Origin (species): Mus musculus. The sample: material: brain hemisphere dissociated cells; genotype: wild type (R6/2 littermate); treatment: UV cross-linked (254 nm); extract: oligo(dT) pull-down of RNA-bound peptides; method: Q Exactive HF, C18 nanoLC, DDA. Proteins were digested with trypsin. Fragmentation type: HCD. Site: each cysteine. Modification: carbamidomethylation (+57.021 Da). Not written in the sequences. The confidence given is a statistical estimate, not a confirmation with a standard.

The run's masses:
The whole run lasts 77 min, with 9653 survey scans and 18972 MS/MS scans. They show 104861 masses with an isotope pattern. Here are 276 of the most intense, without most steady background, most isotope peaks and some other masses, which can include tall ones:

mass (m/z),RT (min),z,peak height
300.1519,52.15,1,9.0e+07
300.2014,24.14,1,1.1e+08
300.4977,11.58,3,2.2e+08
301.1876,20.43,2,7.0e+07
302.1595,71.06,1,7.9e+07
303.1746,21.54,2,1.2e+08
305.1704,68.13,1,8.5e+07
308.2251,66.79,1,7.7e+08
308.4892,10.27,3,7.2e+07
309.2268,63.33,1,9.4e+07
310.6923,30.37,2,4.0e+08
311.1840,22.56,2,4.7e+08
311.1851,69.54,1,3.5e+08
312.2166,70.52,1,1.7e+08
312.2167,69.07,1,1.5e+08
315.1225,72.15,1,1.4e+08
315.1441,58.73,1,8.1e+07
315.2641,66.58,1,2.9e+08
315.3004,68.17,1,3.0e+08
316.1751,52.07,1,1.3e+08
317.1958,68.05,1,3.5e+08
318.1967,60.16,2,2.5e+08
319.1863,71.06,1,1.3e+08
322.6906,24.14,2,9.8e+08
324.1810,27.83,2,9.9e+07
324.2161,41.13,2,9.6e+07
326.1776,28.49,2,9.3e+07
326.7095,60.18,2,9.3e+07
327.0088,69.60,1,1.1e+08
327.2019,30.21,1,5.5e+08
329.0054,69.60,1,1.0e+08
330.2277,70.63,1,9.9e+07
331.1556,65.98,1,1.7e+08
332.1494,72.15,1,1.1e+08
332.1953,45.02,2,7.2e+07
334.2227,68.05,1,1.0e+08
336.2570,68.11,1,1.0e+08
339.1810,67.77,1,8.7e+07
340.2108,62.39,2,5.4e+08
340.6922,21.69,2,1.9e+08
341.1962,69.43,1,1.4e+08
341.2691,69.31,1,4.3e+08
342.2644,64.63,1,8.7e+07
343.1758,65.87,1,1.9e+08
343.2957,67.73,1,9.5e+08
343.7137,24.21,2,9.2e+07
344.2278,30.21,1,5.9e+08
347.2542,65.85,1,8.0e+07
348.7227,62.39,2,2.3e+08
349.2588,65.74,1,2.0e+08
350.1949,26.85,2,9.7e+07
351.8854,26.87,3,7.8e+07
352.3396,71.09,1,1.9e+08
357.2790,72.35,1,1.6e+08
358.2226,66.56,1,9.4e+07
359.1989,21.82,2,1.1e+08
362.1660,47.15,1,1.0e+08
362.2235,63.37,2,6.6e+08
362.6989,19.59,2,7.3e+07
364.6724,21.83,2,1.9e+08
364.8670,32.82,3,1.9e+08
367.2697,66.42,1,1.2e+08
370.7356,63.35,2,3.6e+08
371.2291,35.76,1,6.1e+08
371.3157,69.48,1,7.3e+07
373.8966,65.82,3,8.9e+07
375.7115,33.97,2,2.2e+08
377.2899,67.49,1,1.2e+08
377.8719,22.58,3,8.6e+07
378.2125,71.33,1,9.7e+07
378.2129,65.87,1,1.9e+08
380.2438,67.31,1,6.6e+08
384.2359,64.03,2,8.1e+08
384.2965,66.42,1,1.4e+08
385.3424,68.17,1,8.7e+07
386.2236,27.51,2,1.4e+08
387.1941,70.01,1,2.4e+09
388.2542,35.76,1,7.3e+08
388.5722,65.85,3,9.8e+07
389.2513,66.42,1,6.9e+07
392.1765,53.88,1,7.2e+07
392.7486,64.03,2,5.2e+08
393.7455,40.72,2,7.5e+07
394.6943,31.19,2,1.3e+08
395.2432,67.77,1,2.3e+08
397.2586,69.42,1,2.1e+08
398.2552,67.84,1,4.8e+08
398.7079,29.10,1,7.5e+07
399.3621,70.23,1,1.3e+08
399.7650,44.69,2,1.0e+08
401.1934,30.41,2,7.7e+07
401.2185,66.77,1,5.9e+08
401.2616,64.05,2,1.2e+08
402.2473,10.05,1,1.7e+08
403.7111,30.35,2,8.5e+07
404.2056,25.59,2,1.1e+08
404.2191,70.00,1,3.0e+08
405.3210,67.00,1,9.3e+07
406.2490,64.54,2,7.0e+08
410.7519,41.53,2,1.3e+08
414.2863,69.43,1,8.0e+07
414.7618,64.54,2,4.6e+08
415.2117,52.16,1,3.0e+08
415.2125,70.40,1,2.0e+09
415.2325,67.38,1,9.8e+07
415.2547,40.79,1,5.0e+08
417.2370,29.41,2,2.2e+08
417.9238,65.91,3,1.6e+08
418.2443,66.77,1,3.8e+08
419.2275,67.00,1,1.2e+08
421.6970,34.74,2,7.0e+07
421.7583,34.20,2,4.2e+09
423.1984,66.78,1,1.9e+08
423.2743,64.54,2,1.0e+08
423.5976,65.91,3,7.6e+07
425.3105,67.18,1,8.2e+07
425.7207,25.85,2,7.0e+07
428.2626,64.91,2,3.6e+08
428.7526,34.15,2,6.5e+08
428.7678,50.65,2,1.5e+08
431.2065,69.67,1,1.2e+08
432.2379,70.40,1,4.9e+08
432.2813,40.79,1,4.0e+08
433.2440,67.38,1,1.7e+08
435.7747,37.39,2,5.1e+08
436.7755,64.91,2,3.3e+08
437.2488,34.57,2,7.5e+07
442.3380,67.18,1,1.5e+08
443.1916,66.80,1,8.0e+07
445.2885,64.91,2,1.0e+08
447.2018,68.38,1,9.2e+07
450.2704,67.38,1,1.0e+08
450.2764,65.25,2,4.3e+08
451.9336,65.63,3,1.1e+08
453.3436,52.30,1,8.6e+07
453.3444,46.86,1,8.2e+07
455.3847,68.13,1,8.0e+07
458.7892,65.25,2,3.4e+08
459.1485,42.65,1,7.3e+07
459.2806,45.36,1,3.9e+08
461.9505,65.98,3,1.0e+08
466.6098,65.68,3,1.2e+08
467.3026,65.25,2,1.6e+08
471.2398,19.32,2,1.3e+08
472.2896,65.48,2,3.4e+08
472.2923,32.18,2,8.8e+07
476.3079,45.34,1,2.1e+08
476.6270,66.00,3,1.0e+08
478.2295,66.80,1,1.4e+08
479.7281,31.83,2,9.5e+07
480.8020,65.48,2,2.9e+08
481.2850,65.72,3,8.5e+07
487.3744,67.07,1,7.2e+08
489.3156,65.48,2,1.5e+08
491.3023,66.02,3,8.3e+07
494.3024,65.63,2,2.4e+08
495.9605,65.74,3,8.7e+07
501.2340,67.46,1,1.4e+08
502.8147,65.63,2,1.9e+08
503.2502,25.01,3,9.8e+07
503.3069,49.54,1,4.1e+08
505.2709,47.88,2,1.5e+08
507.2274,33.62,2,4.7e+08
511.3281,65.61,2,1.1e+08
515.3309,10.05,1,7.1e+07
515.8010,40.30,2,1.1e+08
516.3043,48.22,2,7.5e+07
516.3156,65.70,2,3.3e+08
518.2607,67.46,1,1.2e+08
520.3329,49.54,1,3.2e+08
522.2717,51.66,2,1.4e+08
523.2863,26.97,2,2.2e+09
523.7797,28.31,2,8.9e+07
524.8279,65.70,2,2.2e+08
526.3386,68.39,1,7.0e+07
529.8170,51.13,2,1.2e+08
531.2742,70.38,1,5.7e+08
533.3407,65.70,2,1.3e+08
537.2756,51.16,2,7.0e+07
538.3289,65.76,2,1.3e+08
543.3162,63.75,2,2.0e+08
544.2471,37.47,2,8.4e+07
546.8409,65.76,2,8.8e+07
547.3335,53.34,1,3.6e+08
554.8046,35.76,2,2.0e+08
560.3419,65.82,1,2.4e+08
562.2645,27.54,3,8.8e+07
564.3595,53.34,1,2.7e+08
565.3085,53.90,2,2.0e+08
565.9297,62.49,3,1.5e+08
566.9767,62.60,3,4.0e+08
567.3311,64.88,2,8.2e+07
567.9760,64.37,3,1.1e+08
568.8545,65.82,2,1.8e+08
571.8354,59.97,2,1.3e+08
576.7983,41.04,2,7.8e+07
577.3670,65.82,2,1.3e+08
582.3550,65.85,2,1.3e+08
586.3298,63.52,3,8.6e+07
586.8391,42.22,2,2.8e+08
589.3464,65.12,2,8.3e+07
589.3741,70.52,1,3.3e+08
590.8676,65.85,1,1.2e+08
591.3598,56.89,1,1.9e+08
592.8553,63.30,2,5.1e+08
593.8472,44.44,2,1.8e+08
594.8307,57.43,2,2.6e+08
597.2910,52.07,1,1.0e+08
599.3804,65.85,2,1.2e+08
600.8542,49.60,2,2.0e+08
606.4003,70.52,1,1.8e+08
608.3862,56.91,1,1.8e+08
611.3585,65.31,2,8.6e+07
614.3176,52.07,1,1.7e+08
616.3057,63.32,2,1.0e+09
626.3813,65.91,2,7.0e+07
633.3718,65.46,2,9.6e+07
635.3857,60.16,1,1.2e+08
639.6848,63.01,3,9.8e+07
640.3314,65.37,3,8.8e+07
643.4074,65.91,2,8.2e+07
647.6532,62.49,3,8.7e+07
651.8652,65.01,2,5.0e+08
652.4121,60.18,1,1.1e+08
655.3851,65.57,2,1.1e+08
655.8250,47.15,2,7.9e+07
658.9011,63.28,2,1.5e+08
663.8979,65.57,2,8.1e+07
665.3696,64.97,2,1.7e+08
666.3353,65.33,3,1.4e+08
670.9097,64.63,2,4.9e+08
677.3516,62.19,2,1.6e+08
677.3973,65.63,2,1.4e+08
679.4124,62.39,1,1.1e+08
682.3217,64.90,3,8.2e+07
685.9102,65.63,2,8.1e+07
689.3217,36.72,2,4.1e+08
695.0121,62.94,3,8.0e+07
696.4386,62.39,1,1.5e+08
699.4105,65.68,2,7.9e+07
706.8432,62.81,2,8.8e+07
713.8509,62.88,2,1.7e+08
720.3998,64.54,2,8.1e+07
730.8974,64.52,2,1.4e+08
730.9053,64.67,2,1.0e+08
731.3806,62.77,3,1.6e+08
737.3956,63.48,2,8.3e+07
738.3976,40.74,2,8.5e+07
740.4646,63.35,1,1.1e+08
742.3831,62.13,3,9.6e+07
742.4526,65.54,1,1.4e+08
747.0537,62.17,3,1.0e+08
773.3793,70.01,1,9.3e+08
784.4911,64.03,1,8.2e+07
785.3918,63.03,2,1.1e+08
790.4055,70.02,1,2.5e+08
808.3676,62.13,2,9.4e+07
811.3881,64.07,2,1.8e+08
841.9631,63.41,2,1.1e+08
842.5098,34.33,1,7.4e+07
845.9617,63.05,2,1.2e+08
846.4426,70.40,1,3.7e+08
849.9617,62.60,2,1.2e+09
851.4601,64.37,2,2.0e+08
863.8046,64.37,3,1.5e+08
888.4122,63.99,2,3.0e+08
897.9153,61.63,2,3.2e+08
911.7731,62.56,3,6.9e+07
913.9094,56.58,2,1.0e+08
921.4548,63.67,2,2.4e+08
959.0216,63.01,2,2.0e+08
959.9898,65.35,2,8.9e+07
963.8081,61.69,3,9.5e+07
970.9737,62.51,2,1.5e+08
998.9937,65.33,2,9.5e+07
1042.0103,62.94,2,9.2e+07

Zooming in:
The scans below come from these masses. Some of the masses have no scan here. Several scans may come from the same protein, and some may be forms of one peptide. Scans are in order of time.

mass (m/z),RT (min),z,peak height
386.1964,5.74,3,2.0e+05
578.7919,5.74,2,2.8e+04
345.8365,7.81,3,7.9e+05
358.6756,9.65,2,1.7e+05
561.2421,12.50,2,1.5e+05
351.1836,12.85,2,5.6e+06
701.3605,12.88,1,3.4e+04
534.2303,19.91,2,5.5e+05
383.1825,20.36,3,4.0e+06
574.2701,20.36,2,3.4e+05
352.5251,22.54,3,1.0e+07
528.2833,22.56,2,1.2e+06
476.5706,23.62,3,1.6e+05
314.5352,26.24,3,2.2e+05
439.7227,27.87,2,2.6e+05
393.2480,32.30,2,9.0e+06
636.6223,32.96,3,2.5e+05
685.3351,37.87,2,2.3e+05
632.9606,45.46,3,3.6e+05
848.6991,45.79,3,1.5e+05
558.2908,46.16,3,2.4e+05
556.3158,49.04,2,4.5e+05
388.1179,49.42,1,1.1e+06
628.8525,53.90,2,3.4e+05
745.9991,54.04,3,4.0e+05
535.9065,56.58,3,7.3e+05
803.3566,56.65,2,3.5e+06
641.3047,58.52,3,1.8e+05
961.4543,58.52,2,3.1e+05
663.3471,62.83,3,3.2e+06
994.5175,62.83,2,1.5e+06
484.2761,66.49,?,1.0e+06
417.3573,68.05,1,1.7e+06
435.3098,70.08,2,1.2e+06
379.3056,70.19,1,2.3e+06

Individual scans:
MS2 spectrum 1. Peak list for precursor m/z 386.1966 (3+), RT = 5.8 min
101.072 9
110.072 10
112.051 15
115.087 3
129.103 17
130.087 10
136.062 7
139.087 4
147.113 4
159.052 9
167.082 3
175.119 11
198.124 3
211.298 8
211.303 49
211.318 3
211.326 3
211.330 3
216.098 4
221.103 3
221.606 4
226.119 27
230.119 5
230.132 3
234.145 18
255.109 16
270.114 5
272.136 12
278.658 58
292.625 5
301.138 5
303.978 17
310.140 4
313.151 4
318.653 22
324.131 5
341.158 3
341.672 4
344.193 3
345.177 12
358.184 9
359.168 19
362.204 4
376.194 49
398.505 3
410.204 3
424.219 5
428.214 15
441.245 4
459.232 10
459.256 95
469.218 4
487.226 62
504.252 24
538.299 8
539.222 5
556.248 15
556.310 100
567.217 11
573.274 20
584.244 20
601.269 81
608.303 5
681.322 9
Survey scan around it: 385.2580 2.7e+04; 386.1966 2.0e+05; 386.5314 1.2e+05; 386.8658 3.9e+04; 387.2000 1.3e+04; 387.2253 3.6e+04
Fragment matches: 556.310 = y5 | 459.256 = y4 | 601.269 = b5 | 487.226 = b4 | 278.658 = y5++ | 226.119 = internal PQ | 573.274 = a5 | 584.244 = b5-NH3 | 359.168 = b3 | 234.145 = y2 | 129.103 = y1-H2O | 255.109 = b2-NH3 | 272.136 = b2 | 345.177 = y3-NH3 | 459.232 = a4 | 130.087 = y1-NH3 | 101.072 = imm. Q | 538.299 = y5-H2O | 292.625 = b5-NH3++ | 301.138 = b5++ | 313.151 = internal PQS | 216.098 = internal SQ | 441.245 = y4-H2O | 469.218 = b4-H2O | 147.113 = y1 | 362.204 = y3 | 344.193 = y3-H2O | 410.204 = internal PPQS | 198.124 = internal PQ-CO | 341.158 = b3-H2O | 230.132 = y4++
Peptide matches: {"DRSQNPPQSK": "confident"}
Source protein: CUGBP Elav-like family member 1 (Celf1, P28659) (or a close relative)

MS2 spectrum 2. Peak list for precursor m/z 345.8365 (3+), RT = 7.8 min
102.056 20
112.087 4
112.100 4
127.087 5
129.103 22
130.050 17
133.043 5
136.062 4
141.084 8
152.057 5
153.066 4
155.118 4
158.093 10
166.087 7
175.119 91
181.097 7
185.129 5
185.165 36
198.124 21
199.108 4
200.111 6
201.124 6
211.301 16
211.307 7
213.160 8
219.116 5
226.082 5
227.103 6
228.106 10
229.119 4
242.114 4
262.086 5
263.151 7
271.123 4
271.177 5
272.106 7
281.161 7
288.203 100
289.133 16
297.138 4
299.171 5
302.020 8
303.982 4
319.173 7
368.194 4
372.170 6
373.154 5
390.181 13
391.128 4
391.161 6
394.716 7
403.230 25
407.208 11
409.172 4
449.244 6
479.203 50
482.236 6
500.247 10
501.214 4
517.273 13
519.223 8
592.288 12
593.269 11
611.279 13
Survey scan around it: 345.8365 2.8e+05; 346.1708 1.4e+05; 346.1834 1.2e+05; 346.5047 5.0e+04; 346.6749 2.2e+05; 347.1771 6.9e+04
Fragment matches: 288.203 = y2 | 175.119 = y1 | 403.230 = y3 | 102.056 = imm. E | 289.133 = b2 | 390.181 = b3 | 517.273 = y4 | 500.247 = y4-NH3 | 158.093 = y1-NH3 | 519.223 = b4 | 272.106 = b2-NH3 | 201.124 = internal DI-CO | 372.170 = b3-H2O | 262.086 = internal CT | 133.043 = imm. C(cam) | 271.177 = y2-NH3 | 373.154 = b3-NH3 | 391.128 = internal CTE | 112.087 = imm. R-NH3 | 501.214 = b4-H2O | 229.119 = internal DI | 271.123 = b2-H2O
Peptide matches: {"KCTENDIR": "confident"}
Source protein: CUGBP Elav-like family member 1 (Celf1, P28659)

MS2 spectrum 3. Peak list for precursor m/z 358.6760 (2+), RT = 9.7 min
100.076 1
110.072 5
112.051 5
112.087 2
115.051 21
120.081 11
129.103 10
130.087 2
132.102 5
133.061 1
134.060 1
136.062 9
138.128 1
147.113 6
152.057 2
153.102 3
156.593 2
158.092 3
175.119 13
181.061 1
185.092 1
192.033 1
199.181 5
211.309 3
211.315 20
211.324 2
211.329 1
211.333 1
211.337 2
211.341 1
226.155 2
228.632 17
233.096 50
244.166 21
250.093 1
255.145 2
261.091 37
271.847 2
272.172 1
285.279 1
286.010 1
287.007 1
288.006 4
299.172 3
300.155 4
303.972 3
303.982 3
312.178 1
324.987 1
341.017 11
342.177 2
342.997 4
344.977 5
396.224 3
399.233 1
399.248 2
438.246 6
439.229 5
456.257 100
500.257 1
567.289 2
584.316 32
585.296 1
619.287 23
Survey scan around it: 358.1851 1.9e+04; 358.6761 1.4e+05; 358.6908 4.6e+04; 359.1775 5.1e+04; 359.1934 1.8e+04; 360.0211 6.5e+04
Fragment matches: no assignments
Peptide matches: no peptide assigned

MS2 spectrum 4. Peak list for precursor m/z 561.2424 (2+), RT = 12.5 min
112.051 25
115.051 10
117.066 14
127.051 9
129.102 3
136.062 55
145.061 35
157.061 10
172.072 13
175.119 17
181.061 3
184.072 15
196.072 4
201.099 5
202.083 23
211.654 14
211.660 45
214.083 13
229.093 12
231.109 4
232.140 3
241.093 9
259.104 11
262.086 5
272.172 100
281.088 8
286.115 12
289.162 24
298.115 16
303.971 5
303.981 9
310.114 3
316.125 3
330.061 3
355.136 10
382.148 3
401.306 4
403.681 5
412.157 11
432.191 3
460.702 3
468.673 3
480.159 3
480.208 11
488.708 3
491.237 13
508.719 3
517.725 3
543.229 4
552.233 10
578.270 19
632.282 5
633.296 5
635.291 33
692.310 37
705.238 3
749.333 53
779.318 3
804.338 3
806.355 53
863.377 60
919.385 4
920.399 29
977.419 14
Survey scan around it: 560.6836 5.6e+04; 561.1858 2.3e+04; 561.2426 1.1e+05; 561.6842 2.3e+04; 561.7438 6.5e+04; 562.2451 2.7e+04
Fragment matches: 863.377 = y10 | 806.355 = y9 | 749.333 = y8 | 692.310 = y7 | 145.061 = b2 | 635.291 = y6 | 920.399 = y11 | 289.162 = y3 | 202.083 = b3 | 578.270 = y5 | 175.119 = y1 | 298.115 = b5-H2O | 184.072 = b3-H2O | 977.419 = y12 | 117.066 = a2 | 172.072 = internal GGG | 491.237 = y4 | 229.093 = internal GGGG | 480.208 = y12-H2O++ | 259.104 = b4 | 412.157 = b7-H2O | 115.051 = internal GG | 552.233 = parent-H2O++ | 355.136 = b6-H2O | 127.051 = b2-H2O | 241.093 = b4-H2O | 403.681 = y9++ | 231.109 = a4 | 460.702 = y11++ | 432.191 = y10++ | 508.719 = y13-H2O++ | 517.725 = y13++ | 232.140 = y2 | 316.125 = b5
Peptide matches: {"SGGGGGGGGSW[Oxidation]GGR": "probable"}
Source protein: Heterogeneous nuclear ribonucleoprotein A0 (Hnrnpa0, Q9CX86)

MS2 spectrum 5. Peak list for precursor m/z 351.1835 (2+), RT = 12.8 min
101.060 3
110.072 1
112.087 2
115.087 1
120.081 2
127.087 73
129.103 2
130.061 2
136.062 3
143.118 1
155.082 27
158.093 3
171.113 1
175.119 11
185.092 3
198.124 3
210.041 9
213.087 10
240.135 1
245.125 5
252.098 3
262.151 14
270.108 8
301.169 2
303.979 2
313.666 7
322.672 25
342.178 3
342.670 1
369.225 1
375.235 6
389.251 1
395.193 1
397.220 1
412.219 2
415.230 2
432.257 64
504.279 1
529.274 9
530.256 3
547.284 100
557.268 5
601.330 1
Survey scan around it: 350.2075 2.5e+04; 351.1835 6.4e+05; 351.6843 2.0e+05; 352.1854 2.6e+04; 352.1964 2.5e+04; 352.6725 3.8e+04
Fragment matches: 547.284 = y5 | 127.087 = a2 | 432.257 = y4 | 155.082 = b2 | 322.672 = y6++ | 262.151 = y2 | 175.119 = y1 | 213.087 = internal PD | 529.274 = y5-H2O | 270.108 = b3 | 313.666 = y6-H2O++ | 375.235 = y3 | 245.125 = y2-NH3 | 185.092 = internal PD-CO | 342.178 = parent-H2O++ | 252.098 = b3-H2O | 158.093 = y1-NH3 | 530.256 = y5-NH3 | 415.230 = y4-NH3 | 112.087 = imm. R-NH3 | 342.670 = parent-NH3++ | 143.118 = internal GL-CO | 171.113 = internal GL
Peptide matches: {"GPDGLSR": "confident"}
Source protein: CUGBP Elav-like family member 1 (Celf1, P28659) (or a close relative)

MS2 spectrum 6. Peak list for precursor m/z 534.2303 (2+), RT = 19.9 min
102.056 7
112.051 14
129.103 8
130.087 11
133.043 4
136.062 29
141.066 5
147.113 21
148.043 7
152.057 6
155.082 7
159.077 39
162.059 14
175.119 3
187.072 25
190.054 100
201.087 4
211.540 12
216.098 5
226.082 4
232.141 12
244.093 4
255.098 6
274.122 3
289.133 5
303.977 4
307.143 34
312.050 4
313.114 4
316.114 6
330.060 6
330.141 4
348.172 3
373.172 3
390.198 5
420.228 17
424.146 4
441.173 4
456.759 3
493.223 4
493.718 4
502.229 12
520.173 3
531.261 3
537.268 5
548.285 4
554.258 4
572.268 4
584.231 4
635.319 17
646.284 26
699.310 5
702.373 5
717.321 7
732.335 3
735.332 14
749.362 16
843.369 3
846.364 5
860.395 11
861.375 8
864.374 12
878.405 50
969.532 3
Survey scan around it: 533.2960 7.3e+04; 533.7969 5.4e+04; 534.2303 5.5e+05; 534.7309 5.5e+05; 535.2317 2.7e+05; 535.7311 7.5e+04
Fragment matches: 190.054 = b1 | 878.405 = y7 | 307.143 = y2 | 147.113 = y1 | 420.228 = y3 | 635.319 = y5 | 749.362 = y6 | 162.059 = a1 | 502.229 = parent-CH4SO++ | 130.087 = y1-NH3 | 860.395 = y7-H2O | 129.103 = y1-H2O | 861.375 = y7-NH3 | 102.056 = imm. E | 255.098 = b2-CH4SO | 289.133 = y2-H2O | 216.098 = internal SQ | 226.082 = internal EN-H2O | 133.043 = imm. C(cam) | 244.093 = internal EN | 584.231 = b5-CH4SO | 548.285 = y4 | 330.141 = internal NSQ | 732.335 = y6-NH3 | 274.122 = internal LC | 531.261 = y4-NH3 | 520.173 = b4
Peptide matches: {"[Acetyl]-M[Oxidation]ENSQLCK": "confident"}
Source protein: Heterogeneous nuclear ribonucleoprotein A0 (Hnrnpa0, Q9CX86)

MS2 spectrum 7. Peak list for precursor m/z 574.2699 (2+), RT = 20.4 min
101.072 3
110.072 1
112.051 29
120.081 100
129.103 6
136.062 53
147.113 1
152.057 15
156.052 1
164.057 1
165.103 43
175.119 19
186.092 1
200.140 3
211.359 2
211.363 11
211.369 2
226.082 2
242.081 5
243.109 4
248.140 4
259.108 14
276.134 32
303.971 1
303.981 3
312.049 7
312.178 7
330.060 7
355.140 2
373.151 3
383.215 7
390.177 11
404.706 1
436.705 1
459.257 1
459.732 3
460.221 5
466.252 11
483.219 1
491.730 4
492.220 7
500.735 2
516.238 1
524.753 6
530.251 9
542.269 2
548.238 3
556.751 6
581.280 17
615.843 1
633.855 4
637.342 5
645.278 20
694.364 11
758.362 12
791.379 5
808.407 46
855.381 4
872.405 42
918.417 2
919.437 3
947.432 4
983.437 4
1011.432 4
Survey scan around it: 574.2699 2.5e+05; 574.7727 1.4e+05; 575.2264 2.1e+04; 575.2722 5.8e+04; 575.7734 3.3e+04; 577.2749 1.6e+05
Fragment matches: 120.081 = imm. F | 808.407 = y7-CH4SO | 872.405 = y7 | 276.134 = b2 | 645.278 = y5 | 175.119 = y1 | 581.280 = y5-CH4SO | 259.108 = b2-NH3 | 758.362 = y6 | 466.252 = y4-CH4SO | 694.364 = y6-CH4SO | 390.177 = b3 | 530.251 = y4 | 492.220 = y8-NH3++ | 383.215 = y3 | 312.178 = y2 | 491.730 = y8-H2O++ | 983.437 = y8-NH3 | 248.140 = a2 | 855.381 = y7-NH3 | 243.109 = internal QN | 373.151 = b3-NH3 | 101.072 = imm. Q | 500.735 = y8++ | 542.269 = parent-CH4SO++ | 436.705 = y7++ | 110.072 = imm. H | 404.706 = y7-CH4SO++
Peptide matches: {"FQNLDM[Oxidation]AHR": "confident"}
Source protein: Putative RNA-binding protein 15B (Rbm15b, Q6PHZ5)

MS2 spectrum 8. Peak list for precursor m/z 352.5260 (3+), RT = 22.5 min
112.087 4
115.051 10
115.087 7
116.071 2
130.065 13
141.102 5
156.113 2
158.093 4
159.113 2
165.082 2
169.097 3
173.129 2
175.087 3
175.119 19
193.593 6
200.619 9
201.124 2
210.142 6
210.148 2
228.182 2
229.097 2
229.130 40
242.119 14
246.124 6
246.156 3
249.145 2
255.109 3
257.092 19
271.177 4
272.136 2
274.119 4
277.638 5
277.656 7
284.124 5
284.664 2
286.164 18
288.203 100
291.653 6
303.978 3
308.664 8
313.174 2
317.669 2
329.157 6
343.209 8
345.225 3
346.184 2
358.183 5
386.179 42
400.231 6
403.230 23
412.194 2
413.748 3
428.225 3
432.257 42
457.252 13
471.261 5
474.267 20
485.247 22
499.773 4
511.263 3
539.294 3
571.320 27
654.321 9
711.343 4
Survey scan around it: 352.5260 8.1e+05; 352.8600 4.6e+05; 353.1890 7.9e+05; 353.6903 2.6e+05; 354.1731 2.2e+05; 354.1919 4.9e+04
Fragment matches: 288.203 = y2 | 386.179 = b4 | 571.320 = y5 | 403.230 = y3 | 485.247 = b5 | 474.267 = y4 | 175.119 = y1 | 286.164 = y5++ | 457.252 = a5 | 115.051 = b2 | 291.653 = b6++ | 193.593 = b4++ | 329.157 = internal GDR | 141.102 = internal PA-CO | 358.183 = a4 | 284.124 = internal PAD | 471.261 = y8++ | 271.177 = y2-NH3 | 158.093 = y1-NH3 | 499.773 = y9++ | 112.087 = imm. R-NH3 | 428.225 = internal GDRV | 413.748 = y7++ | 169.097 = internal PA | 272.136 = internal DR
Peptide matches: {"GGDRVPADLR": "probable", "GGDRVPADIR": "unlikely"}
Source protein: Sodium/potassium-transporting ATPase subunit alpha-3 (Atp1a3, Q6PIC6) (or a close relative)

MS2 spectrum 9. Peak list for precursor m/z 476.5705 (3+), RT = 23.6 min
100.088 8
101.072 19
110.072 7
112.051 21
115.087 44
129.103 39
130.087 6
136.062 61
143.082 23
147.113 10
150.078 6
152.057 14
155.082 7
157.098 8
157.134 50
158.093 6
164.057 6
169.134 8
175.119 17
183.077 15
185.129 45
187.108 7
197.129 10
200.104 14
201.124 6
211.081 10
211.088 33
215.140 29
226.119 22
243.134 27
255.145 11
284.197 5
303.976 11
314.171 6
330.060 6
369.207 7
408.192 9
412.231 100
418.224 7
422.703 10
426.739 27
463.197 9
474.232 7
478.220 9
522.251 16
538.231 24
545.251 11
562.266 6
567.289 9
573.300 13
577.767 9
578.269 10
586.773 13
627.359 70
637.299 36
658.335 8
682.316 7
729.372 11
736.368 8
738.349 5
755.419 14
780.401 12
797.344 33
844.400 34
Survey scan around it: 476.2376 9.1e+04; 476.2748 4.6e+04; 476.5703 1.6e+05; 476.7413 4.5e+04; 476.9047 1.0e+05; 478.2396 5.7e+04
Fragment matches: 115.087 = a2 | 129.103 = y1-H2O | 844.400 = y7 | 143.082 = b2 | 101.072 = imm. Q | 522.251 = y9++ | 586.773 = y10++ | 780.401 = y7-CH4SO | 545.251 = y4 | 729.372 = y6 | 422.703 = y7++ | 147.113 = y1 | 578.269 = y10-H2O++ isotope | 408.192 = y3 | 478.220 = y8-NH3++ | 577.767 = y10-H2O++ | 658.335 = y5 | 110.072 = imm. H | 130.087 = y1-NH3 | 314.171 = internal ALE
Peptide matches: {"AALEAQN[Deamidated]ALHNM[Oxidation]K": "confident"}
Source protein: CUGBP Elav-like family member 1 (Celf1, P28659)

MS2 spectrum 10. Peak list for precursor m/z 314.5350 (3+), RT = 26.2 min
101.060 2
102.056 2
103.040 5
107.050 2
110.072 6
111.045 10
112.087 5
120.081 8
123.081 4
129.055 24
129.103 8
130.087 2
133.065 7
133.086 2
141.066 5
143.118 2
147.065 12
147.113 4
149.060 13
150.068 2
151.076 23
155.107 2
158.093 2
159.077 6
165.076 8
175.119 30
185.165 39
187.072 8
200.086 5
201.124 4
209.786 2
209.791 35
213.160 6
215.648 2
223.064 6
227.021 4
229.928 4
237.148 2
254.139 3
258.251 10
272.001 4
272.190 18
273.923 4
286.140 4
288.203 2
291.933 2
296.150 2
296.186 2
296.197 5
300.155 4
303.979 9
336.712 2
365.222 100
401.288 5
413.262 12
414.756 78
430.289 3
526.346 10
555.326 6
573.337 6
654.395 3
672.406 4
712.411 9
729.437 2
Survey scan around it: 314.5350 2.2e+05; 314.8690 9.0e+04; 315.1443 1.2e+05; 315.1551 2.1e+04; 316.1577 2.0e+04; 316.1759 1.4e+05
Fragment matches: 365.222 = y6++ | 414.756 = y7++ | 185.165 = a2 | 175.119 = y1 | 272.190 = y4++ | 413.262 = y3-NH3 | 526.346 = y4-NH3 | 712.411 = y6-NH3 | 187.072 = internal GE | 213.160 = b2 | 159.077 = internal GE-CO | 112.087 = imm. R-NH3 | 286.140 = internal VGE | 300.155 = internal GEI | 430.289 = y3 | 729.437 = y6 | 158.093 = y1-NH3 | 102.056 = imm. E | 336.712 = y5++ | 215.648 = y3++
Peptide matches: {"LVGEIVRR": "confident"}
Source protein: Nucleoside diphosphate kinase 3 (Nme3, Q9WV85)

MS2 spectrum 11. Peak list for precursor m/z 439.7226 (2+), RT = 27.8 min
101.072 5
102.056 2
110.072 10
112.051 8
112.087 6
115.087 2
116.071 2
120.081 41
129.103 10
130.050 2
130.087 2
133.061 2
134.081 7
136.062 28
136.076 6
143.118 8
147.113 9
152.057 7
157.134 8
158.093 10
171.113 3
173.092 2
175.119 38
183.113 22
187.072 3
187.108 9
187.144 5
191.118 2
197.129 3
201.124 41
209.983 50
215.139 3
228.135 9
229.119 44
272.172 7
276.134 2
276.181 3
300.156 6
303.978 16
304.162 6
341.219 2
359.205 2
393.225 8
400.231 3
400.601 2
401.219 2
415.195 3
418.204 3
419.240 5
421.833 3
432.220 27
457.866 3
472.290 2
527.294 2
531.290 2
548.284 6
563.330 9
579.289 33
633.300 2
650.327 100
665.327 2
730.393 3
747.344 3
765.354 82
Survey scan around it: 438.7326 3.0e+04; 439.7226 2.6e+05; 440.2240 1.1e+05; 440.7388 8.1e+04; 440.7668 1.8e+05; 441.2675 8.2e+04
Fragment matches: 650.327 = y5 | 765.354 = y6 | 229.119 = b2 | 201.124 = a2 | 120.081 = imm. F | 175.119 = y1 | 579.289 = y4 | 432.220 = y3 | 158.093 = y1-NH3 | 304.162 = y2 | 112.087 = imm. R-NH3 | 300.156 = b3 | 101.072 = imm. Q | 415.195 = y3-NH3 | 187.072 = internal DA | 747.344 = y6-H2O | 102.056 = imm. E | 633.300 = y5-NH3 | 276.134 = internal FQ
Peptide matches: {"LDAFQER": "confident"}
Source protein: Scaffold attachment factor B2 (Safb2, Q80YR5)

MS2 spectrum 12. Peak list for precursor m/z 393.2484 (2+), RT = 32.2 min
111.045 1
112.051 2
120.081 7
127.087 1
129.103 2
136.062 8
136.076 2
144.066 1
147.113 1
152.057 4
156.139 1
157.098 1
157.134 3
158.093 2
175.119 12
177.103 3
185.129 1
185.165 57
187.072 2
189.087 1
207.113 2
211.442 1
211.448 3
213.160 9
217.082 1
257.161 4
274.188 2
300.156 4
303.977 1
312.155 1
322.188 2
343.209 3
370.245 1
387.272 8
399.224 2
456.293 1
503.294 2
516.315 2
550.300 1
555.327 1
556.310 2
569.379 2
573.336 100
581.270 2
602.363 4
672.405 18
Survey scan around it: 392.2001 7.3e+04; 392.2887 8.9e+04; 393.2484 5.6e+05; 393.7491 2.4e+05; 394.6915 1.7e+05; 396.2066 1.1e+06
Relative to scan 10, the neutral mass is about 156.10 Da lighter. Recurring here: that scan's b2 and y1. Moved by the same mass: scan 10's y3 to 274.188 (y2 here), y6 to 573.336 (y5 here).
Fragment matches: 573.336 = y5 | 185.165 = a2 | 672.405 = y6 | 175.119 = y1 | 213.160 = b2 | 387.272 = y3 | 300.156 = internal GEI | 257.161 = y2-NH3 | 516.315 = y4 | 556.310 = y5-NH3 | 129.103 = internal VG-CO | 274.188 = y2 | 399.224 = b4 | 158.093 = y1-NH3 | 187.072 = internal GE | 370.245 = y3-NH3 | 555.327 = y5-H2O | 157.098 = internal VG
Peptide matches: {"LVGEIVR": "probable"}
Source protein: Nucleoside diphosphate kinase 3 (Nme3, Q9WV85) (or a close relative)

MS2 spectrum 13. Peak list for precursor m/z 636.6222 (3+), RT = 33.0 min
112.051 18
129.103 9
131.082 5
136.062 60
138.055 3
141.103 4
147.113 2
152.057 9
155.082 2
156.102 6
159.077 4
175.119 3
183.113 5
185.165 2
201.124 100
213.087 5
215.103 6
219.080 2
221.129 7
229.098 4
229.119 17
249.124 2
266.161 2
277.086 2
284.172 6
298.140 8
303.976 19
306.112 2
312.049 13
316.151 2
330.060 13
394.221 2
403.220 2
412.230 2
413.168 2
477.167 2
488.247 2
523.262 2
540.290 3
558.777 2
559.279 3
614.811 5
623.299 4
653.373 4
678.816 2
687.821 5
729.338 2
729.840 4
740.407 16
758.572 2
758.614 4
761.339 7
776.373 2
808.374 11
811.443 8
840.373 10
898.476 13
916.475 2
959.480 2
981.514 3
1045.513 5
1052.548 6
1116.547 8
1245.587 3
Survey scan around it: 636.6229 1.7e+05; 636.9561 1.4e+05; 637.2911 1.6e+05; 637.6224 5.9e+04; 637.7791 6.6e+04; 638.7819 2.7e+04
Fragment matches: 201.124 = a2 | 229.119 = b2 | 740.407 = y6 | 898.476 = y8 | 808.374 = y15-CH4SO++ | 840.373 = y15++ | 129.103 = y1-H2O | 298.140 = b3-H2O | 1116.547 = y10 | 811.443 = y7 | 761.339 = y13++ | 1052.548 = y10-CH4SO | 284.172 = y2 | 131.082 = internal SA-CO | 687.821 = y12++ | 1045.513 = y9 | 159.077 = internal SA | 653.373 = y5 | 623.299 = y11++ | 540.290 = y4 | 981.514 = y9-CH4SO | 1245.587 = y11 | 559.279 = y10++ isotope | 412.230 = y3 | 316.151 = b3 | 523.262 = y9++ | 219.080 = internal AM[Oxidation] | 678.816 = y12-H2O++ | 147.113 = y1 | 306.112 = internal SAM[Oxidation] | 729.338 = y13-CH4SO++ | 394.221 = y3-H2O | 266.161 = y2-H2O | 558.777 = y10++ | 277.086 = internal M[Oxidation]E | 477.167 = internal AM[Oxidation]EE
Peptide matches: {"DISAM[Oxidation]EEAM[Oxidation]SASLQQHK": "confident"}
Source protein: Exocyst complex component 4 (Exoc4, O35382)

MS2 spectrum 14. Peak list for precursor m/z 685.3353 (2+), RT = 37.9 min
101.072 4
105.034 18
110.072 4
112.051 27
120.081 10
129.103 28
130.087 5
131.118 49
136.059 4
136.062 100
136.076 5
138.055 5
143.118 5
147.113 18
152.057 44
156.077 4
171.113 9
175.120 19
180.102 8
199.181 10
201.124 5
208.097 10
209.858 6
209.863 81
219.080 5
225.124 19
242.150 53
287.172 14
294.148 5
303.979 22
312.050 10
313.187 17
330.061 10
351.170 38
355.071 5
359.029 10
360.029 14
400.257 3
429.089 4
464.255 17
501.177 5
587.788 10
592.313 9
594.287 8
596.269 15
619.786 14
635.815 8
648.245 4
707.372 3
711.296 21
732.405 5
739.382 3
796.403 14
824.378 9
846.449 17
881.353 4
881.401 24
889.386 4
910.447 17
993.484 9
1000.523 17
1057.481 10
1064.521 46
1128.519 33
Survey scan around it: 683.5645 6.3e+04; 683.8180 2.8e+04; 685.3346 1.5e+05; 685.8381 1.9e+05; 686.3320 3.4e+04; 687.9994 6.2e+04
Fragment matches: 242.150 = b2 | 1064.521 = y10-CH4SO | 351.170 = y3 | 1128.519 = y10 | 129.103 = y1-H2O | 225.124 = b2-NH3 | 147.113 = y1 | 464.255 = y4 | 910.447 = y8 | 846.449 = y8-CH4SO | 619.786 = y11-H2O++ | 796.403 = y7 | 287.172 = y3-CH4SO | 120.081 = imm. F | 592.313 = y5 | 294.148 = y2 | 130.087 = y1-NH3 | 732.405 = y7-CH4SO | 889.386 = b8-NH3 | 101.072 = imm. Q | 739.382 = y6 | 400.257 = y4-CH4SO
Peptide matches: {"IQSMNGFQIGM[Oxidation]K": "confident"}
Source protein: CUGBP Elav-like family member 1 (Celf1, P28659)

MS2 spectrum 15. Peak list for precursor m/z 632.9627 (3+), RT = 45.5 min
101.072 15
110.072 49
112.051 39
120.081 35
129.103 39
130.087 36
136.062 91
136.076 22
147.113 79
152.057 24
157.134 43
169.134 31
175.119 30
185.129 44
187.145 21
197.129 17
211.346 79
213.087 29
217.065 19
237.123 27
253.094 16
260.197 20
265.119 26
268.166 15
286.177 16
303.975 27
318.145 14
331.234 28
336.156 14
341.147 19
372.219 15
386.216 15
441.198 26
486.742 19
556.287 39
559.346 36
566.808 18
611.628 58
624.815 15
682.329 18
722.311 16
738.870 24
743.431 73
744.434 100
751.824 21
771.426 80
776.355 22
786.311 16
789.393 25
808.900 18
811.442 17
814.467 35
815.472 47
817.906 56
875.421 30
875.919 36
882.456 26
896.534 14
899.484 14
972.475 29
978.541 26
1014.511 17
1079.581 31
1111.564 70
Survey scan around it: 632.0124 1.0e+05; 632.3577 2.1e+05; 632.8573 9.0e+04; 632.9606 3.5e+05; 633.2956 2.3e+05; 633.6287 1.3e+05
Fragment matches: 771.426 = y7 | 147.113 = y1 | 1111.564 = y10 | 611.628 = parent-CH4SO+++ | 817.906 = y15++ | 110.072 = imm. H | 129.103 = y1-H2O | 556.287 = y10++ | 875.919 = y16++ isotope | 559.346 = y5 | 130.087 = y1-NH3 | 875.421 = y16++ | 331.234 = y3 | 882.456 = y8-NH3 | 441.198 = internal PDLD | 789.393 = y14++ | 738.870 = y13++ | 260.197 = y2 | 341.147 = internal PDQ | 682.329 = y12++ | 808.900 = y15-H2O++ | 1014.511 = y9 | 786.311 = b7 | 722.311 = b7-CH4SO | 624.815 = y11++ | 101.072 = imm. Q | 386.216 = y7++ | 899.484 = y8
Peptide matches: {"M[Oxidation]N[Deamidated]GTLDHPDQPDLDAIK": "confident"}
Source protein: CUGBP Elav-like family member 1 (Celf1, P28659)

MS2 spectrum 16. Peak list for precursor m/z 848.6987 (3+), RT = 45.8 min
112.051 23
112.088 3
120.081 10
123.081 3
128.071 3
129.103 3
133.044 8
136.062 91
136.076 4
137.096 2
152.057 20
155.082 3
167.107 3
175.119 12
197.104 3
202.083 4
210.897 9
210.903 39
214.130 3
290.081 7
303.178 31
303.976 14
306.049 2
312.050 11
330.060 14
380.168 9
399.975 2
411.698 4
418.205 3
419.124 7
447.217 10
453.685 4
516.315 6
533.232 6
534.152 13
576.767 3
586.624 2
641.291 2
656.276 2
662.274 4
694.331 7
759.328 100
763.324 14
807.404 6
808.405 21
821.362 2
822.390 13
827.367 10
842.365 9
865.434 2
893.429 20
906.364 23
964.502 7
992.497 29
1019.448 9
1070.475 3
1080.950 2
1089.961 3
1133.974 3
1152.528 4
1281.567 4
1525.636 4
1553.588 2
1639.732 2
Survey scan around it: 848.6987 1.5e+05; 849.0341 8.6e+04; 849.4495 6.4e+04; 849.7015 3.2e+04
Fragment matches: 759.328 = y6 | 303.178 = y2 | 992.497 = b9 | 906.364 = y7 | 893.429 = b8 | 763.324 = b13++ | 534.152 = internal CEED | 822.390 = b7 | 175.119 = y1 | 827.367 = parent-CH4SO+++ | 447.217 = b8++ | 380.168 = y6++ | 842.365 = y7-CH4SO | 1019.448 = y8 | 133.044 = imm. C(cam) | 964.502 = a9 | 290.081 = internal CE | 419.124 = internal CEE | 694.331 = b6 | 533.232 = y4 | 411.698 = b7++ | 1281.567 = b11 | 1152.528 = b10 | 453.685 = y7++ | 136.076 = imm. Y | 1525.636 = b13 | 662.274 = y5 | 418.205 = y3 | 112.088 = imm. R-NH3 | 197.104 = b2-NH3 | 1070.475 = y9-CH4SO | 576.767 = b10++ | 214.130 = b2 | 641.291 = b11++ | 865.434 = a8
Peptide matches: {"GRPYGYQAVCEEDLM[Oxidation]PEDDQR": "confident"}
Source protein: Putative RNA-binding protein 15B (Rbm15b, Q6PHZ5)

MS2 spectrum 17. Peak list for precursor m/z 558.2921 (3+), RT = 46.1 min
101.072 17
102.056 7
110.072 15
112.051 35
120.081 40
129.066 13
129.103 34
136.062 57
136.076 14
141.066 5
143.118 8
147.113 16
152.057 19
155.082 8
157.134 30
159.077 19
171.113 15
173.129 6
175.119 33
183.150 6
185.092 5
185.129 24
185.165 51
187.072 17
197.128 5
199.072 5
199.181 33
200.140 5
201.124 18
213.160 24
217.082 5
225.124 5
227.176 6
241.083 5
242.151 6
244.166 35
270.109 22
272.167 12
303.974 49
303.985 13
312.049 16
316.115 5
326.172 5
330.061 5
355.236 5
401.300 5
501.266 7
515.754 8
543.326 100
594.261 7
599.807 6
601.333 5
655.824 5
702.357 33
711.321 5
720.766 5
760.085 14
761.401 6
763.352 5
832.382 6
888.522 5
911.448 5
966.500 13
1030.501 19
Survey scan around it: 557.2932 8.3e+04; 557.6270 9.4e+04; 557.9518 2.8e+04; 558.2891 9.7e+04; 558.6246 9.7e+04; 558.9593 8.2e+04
Fragment matches: 543.326 = y5 | 175.119 = y1 | 157.134 = a2 | 185.129 = b2 | 270.109 = internal DPG | 1030.501 = y10 | 966.500 = y10-CH4SO | 272.167 = y5++ | 515.754 = y10++ | 242.151 = internal IGA | 761.401 = y7 | 911.448 = b10 | 355.236 = b4
Peptide matches: {"ALIGATDPGDAM[Oxidation]PGTIR as its M+1 isotope": "possible"}
Source protein: Nucleoside diphosphate kinase 3 (Nme3, Q9WV85), if the peptide is right

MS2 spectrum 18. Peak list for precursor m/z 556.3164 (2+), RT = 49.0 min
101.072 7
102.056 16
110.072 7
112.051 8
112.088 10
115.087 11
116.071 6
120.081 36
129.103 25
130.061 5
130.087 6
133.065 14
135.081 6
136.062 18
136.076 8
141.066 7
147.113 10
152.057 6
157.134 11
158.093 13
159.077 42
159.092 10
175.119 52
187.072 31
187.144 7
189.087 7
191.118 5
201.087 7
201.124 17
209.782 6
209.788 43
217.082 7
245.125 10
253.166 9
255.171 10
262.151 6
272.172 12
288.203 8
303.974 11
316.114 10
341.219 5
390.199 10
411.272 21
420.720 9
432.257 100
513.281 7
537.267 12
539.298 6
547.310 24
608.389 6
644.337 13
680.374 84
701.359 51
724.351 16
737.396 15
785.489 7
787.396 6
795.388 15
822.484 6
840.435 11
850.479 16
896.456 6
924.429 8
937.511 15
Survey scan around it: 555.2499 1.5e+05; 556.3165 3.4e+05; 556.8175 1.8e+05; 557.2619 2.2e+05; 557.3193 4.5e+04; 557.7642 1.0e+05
Compared with scan 5, this peptide measures about 410.27 Da heavier. Shared peaks include that scan's y1, y2 and y4. Shifted by that mass: scan 5's b3 to 680.374 (b6 here).
Fragment matches: 432.257 = y4 | 680.374 = b6 | 175.119 = y1 | 701.359 = y7 | 547.310 = parent-H2O++ | 411.272 = b3 | 201.124 = internal LS | 850.479 = b8 | 737.396 = b7 | 937.511 = b9 | 644.337 = y6 | 158.093 = y1-NH3 | 840.435 = y8-NH3 | 245.125 = y2-NH3 | 112.088 = imm. R-NH3 | 255.171 = b2 | 420.720 = y8-NH3++ | 822.484 = a8 | 262.151 = y2
Peptide matches: {"[Formyl]-ILRGPDGLSR": "likely"}
Source protein: CUGBP Elav-like family member 1 (Celf1, P28659) (or a close relative), if the peptide is right

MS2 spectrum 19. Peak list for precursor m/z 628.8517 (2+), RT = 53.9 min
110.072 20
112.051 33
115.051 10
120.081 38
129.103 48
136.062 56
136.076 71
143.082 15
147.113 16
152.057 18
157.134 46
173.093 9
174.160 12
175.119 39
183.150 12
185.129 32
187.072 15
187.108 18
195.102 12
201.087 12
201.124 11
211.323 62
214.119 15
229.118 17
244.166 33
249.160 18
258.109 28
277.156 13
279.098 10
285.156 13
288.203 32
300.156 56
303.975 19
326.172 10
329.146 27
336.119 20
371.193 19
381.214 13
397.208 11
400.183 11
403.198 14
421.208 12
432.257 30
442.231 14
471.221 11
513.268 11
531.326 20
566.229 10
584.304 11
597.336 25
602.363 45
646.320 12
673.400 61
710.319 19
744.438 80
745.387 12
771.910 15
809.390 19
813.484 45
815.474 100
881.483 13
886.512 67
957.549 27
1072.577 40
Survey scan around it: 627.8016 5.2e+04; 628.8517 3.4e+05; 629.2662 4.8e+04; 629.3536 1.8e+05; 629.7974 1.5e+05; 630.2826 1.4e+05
Fragment matches: 815.474 = y9 | 744.438 = y8 | 886.512 = y10 | 673.400 = y7 | 300.156 = b3 | 157.134 = a2 | 602.363 = y6 | 1072.577 = y12 | 175.119 = y1 | 185.129 = b2 | 432.257 = y4 | 258.109 = internal DAA | 957.549 = y11 | 329.146 = internal DAAA | 531.326 = y5 | 371.193 = b4 | 229.118 = internal LD | 143.082 = internal AA | 214.119 = internal AAA | 187.072 = internal DA | 442.231 = b5 | 285.156 = internal AAAA | 513.268 = b6 | 201.124 = internal LS | 584.304 = b7
Peptide matches: {"ALDAAAAAAVGLSR": "confident"}
Source protein: Putative RNA-binding protein 15B (Rbm15b, Q6PHZ5)

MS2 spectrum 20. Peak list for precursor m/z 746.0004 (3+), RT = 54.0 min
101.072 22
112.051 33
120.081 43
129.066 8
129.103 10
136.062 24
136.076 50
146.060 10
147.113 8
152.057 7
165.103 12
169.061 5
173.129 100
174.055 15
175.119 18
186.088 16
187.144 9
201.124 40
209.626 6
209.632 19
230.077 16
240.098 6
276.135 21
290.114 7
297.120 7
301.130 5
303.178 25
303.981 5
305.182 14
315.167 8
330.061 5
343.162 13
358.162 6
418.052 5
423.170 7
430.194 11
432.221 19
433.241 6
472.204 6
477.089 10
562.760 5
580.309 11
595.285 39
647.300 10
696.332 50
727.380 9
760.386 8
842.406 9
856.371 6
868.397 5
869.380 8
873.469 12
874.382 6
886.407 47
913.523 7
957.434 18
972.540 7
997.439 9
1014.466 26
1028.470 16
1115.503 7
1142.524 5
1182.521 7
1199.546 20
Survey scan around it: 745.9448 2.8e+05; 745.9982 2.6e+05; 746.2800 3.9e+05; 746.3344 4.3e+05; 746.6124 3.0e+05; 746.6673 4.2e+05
Fragment matches: 173.129 = a2 | 696.332 = y5 | 136.076 = imm. Y | 886.407 = y6 | 201.124 = b2 | 595.285 = y4 | 1014.466 = y7 | 303.178 = y2 | 101.072 = imm. Q | 1199.546 = y9 | 432.221 = y3 | 175.119 = y1 | 186.088 = internal GQ | 230.077 = internal ND | 343.162 = internal NDL | 430.194 = b4 | 997.439 = y7-NH3 | 869.380 = y6-NH3 | 315.167 = b3 | 1182.521 = y9-NH3 | 856.371 = b8-H2O | 874.382 = b8 | 358.162 = internal DLE | 472.204 = internal NDLE | 868.397 = y6-H2O | 1142.524 = y8 | 562.760 = y8-H2O++
Peptide matches: {"TVNDLEDSYGQQW[Trp->Kynurenin]TYEQR": "probable"}
Source protein: Sodium/potassium-transporting ATPase subunit alpha-3 (Atp1a3, Q6PIC6)

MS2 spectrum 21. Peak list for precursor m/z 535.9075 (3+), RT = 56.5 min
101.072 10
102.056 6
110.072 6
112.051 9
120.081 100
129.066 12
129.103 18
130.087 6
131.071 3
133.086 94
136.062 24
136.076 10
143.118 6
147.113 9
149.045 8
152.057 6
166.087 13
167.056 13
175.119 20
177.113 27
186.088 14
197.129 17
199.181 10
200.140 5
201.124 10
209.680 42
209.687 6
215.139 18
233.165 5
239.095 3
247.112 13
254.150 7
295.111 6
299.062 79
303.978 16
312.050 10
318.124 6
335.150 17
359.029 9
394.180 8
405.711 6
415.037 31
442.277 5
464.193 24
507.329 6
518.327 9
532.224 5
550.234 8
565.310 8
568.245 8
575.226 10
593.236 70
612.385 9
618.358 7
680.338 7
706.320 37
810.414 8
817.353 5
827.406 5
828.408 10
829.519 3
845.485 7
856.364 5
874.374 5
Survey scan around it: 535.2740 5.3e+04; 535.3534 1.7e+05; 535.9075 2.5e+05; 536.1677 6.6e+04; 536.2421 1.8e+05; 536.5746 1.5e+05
Fragment matches: 120.081 = imm. F | 593.236 = y4 | 706.320 = y5 | 464.193 = y3 | 175.119 = y1 | 335.150 = y2 | 247.112 = b2 | 101.072 = imm. Q | 575.226 = y4-H2O | 568.245 = b5 | 550.234 = b5-H2O | 394.180 = b3 | 318.124 = y2-NH3 | 102.056 = imm. E | 874.374 = y7-NH3 | 817.353 = y6-NH3
Peptide matches: {"VM[Oxidation]FSSFGQIEECR": "confident"}
Source protein: CUGBP Elav-like family member 1 (Celf1, P28659)

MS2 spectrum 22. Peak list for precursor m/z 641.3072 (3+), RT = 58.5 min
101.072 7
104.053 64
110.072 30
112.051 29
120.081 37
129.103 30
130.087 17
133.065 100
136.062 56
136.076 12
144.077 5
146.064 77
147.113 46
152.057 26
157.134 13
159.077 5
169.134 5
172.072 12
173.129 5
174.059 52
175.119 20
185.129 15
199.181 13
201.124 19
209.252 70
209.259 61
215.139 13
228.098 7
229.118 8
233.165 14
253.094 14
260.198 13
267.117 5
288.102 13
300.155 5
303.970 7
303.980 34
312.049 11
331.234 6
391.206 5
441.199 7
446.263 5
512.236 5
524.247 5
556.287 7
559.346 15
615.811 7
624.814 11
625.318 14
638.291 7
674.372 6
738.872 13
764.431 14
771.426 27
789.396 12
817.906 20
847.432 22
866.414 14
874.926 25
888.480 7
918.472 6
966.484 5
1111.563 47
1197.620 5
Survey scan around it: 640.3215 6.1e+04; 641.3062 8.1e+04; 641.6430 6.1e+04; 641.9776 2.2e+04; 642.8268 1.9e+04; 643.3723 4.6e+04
Compared with scan 15, this peptide measures about 25.03 Da heavier. The peaks in common include that scan's y5, y7, y10, y10++, y11++, y13++, y14++ and y15++.
Fragment matches: 146.064 = a1 | 104.053 = imm. M | 174.059 = b1 | 1111.563 = y10 | 147.113 = y1 | 110.072 = imm. H | 129.103 = y1-H2O | 771.426 = y7 | 874.926 = y16++ | 817.906 = y15++ | 201.124 = internal LD-CO | 130.087 = y1-NH3 | 559.346 = y5 | 185.129 = internal AI | 625.318 = internal PDLDAI | 253.094 = internal DH | 866.414 = y16-NH3++ | 288.102 = b2 | 260.198 = y2 | 738.872 = y13++ | 157.134 = internal AI-CO | 215.139 = internal TL | 172.072 = internal NG | 789.396 = y14++ | 624.814 = y11++ | 229.118 = internal LD | 101.072 = imm. Q | 441.199 = internal PDLD | 615.811 = y11-H2O++ | 556.287 = y10++ | 674.372 = y6 | 331.234 = y3 | 300.155 = internal LDA | 512.236 = internal PDLDA | 159.077 = internal GT | 144.077 = internal NG-CO | 446.263 = y4
Peptide matches: {"[Acetyl]-MNGTLDHPDQPDLDAIK": "confident"}
Source protein: CUGBP Elav-like family member 1 (Celf1, P28659)

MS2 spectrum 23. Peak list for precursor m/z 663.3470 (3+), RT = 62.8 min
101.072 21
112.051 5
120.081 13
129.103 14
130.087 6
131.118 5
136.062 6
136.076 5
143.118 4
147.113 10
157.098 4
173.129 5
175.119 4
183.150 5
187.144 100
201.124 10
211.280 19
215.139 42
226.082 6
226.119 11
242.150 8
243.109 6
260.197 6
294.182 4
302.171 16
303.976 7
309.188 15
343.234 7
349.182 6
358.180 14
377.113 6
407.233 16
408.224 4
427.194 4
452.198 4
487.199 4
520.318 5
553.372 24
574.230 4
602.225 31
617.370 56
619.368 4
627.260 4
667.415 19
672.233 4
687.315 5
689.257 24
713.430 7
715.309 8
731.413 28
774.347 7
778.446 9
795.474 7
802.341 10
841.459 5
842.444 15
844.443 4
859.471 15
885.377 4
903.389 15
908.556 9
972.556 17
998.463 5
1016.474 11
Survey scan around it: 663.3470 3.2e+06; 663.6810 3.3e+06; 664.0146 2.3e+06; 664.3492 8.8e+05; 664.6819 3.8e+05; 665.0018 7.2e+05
Fragment matches: 187.144 = a2 | 617.370 = y5 | 215.139 = b2 | 602.225 = internal PQNM[Oxidation]D | 731.413 = y6 | 553.372 = y5-CH4SO | 101.072 = imm. Q | 667.415 = y6-CH4SO | 972.556 = y8 | 407.233 = y3 | 302.171 = b3 | 309.188 = y5++ | 903.389 = b8 | 859.471 = y7 | 842.444 = y7-NH3 | 358.180 = internal PLM[Oxidation] | 129.103 = y1-H2O | 226.119 = internal PQ | 1016.474 = b9 | 147.113 = y1 | 201.124 = internal IS | 908.556 = y8-CH4SO | 715.309 = internal PQNM[Oxidation]DI | 242.150 = internal LQ | 795.474 = y7-CH4SO | 343.234 = y3-CH4SO | 377.113 = internal NM[Oxidation]D | 243.109 = internal QN | 130.087 = y1-NH3 | 260.197 = y2 | 173.129 = internal IS-CO | 520.318 = y4 | 998.463 = b9-H2O | 487.199 = internal PQNM[Oxidation] | 885.377 = b8-H2O | 427.194 = internal SPQN
Peptide matches: {"TISPQNM[Oxidation]DILQNPLM[Oxidation]IK": "confident"}
Source protein: Alpha-N-acetylgalactosaminidase (Naga, Q9QWR8)

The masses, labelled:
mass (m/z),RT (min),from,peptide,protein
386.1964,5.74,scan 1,DRSQNPPQSK,Celf1 (or a close relative)
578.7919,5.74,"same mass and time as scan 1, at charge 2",DRSQNPPQSK,Celf1 (or a close relative)
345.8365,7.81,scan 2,KCTENDIR,Celf1
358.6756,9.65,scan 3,unknown,-
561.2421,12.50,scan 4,SGGGGGGGGSW[Oxidation]GGR,Hnrnpa0
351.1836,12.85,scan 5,GPDGLSR,Celf1 (or a close relative)
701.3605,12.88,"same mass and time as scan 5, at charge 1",GPDGLSR,Celf1 (or a close relative)
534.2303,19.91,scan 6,[Acetyl]-M[Oxidation]ENSQLCK,Hnrnpa0
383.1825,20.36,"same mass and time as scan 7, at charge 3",FQNLDM[Oxidation]AHR,Rbm15b
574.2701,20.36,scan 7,FQNLDM[Oxidation]AHR,Rbm15b
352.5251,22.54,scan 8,GGDRVPADLR,Atp1a3 (or a close relative)
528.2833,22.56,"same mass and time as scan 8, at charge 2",GGDRVPADLR,Atp1a3 (or a close relative)
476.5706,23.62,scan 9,AALEAQN[Deamidated]ALHNM[Oxidation]K,Celf1
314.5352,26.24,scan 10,LVGEIVRR,Nme3
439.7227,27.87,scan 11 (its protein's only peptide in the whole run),LDAFQER,Safb2 (rests on one peptide)
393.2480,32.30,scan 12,LVGEIVR,Nme3 (or a close relative)
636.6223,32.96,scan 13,DISAM[Oxidation]EEAM[Oxidation]SASLQQHK,Exoc4
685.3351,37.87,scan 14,IQSMNGFQIGM[Oxidation]K,Celf1
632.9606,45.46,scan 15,M[Oxidation]N[Deamidated]GTLDHPDQPDLDAIK,Celf1
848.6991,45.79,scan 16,GRPYGYQAVCEEDLM[Oxidation]PEDDQR,Rbm15b
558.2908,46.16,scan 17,ALIGATDPGDAM[Oxidation]PGTIR as its M+1 isotope (uncertain),"Nme3, if the peptide is right"
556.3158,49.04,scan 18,[Formyl]-ILRGPDGLSR (uncertain),"Celf1 (or a close relative), if the peptide is right"
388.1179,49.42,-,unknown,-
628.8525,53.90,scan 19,ALDAAAAAAVGLSR,Rbm15b
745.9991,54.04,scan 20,TVNDLEDSYGQQW[Trp->Kynurenin]TYEQR,Atp1a3
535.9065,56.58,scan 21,VM[Oxidation]FSSFGQIEECR,Celf1
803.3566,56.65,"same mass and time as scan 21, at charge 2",VM[Oxidation]FSSFGQIEECR,Celf1
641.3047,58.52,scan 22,[Acetyl]-MNGTLDHPDQPDLDAIK,Celf1
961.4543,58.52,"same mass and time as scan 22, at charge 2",[Acetyl]-MNGTLDHPDQPDLDAIK,Celf1
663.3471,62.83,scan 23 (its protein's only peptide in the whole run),TISPQNM[Oxidation]DILQNPLM[Oxidation]IK,Naga (rests on one peptide)
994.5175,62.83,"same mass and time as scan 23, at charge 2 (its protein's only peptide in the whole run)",TISPQNM[Oxidation]DILQNPLM[Oxidation]IK,Naga (rests on one peptide)
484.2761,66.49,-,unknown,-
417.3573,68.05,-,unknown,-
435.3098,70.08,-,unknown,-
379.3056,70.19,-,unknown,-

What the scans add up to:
- Scans 1, 2, 5, 9, 14, 15, 21 and 22: 7 peptides of CUGBP Elav-like family member 1 (Celf1, P28659). These scans cover residues 1-17, 50-59, 71-83, 118-138, 142-148 and 459-470 of its 486 residues. 2 of the peptides could also come from a close relative. Scan 18 may belong here too.
- Scans 4 and 6: 2 peptides of Heterogeneous nuclear ribonucleoprotein A0 (Hnrnpa0, Q9CX86). These scans cover residues 1-8 and 273-286 of its 305 residues.
- Scans 7, 16 and 19: 3 peptides of Putative RNA-binding protein 15B (Rbm15b, Q6PHZ5). These scans cover residues 283-296, 310-330 and 380-388 of its 887 residues.
- Scans 8 and 20: 2 peptides of Sodium/potassium-transporting ATPase subunit alpha-3 (Atp1a3, Q6PIC6). These scans cover residues 185-194 and 884-901 of its 1013 residues. 1 of the peptides could also come from a close relative.
- Scans 10 and 12: 2 peptides of Nucleoside diphosphate kinase 3 (Nme3, Q9WV85). These scans cover residues 37-44 of its 169 residues. 1 of the peptides could also come from a close relative. Scan 17 may belong here too.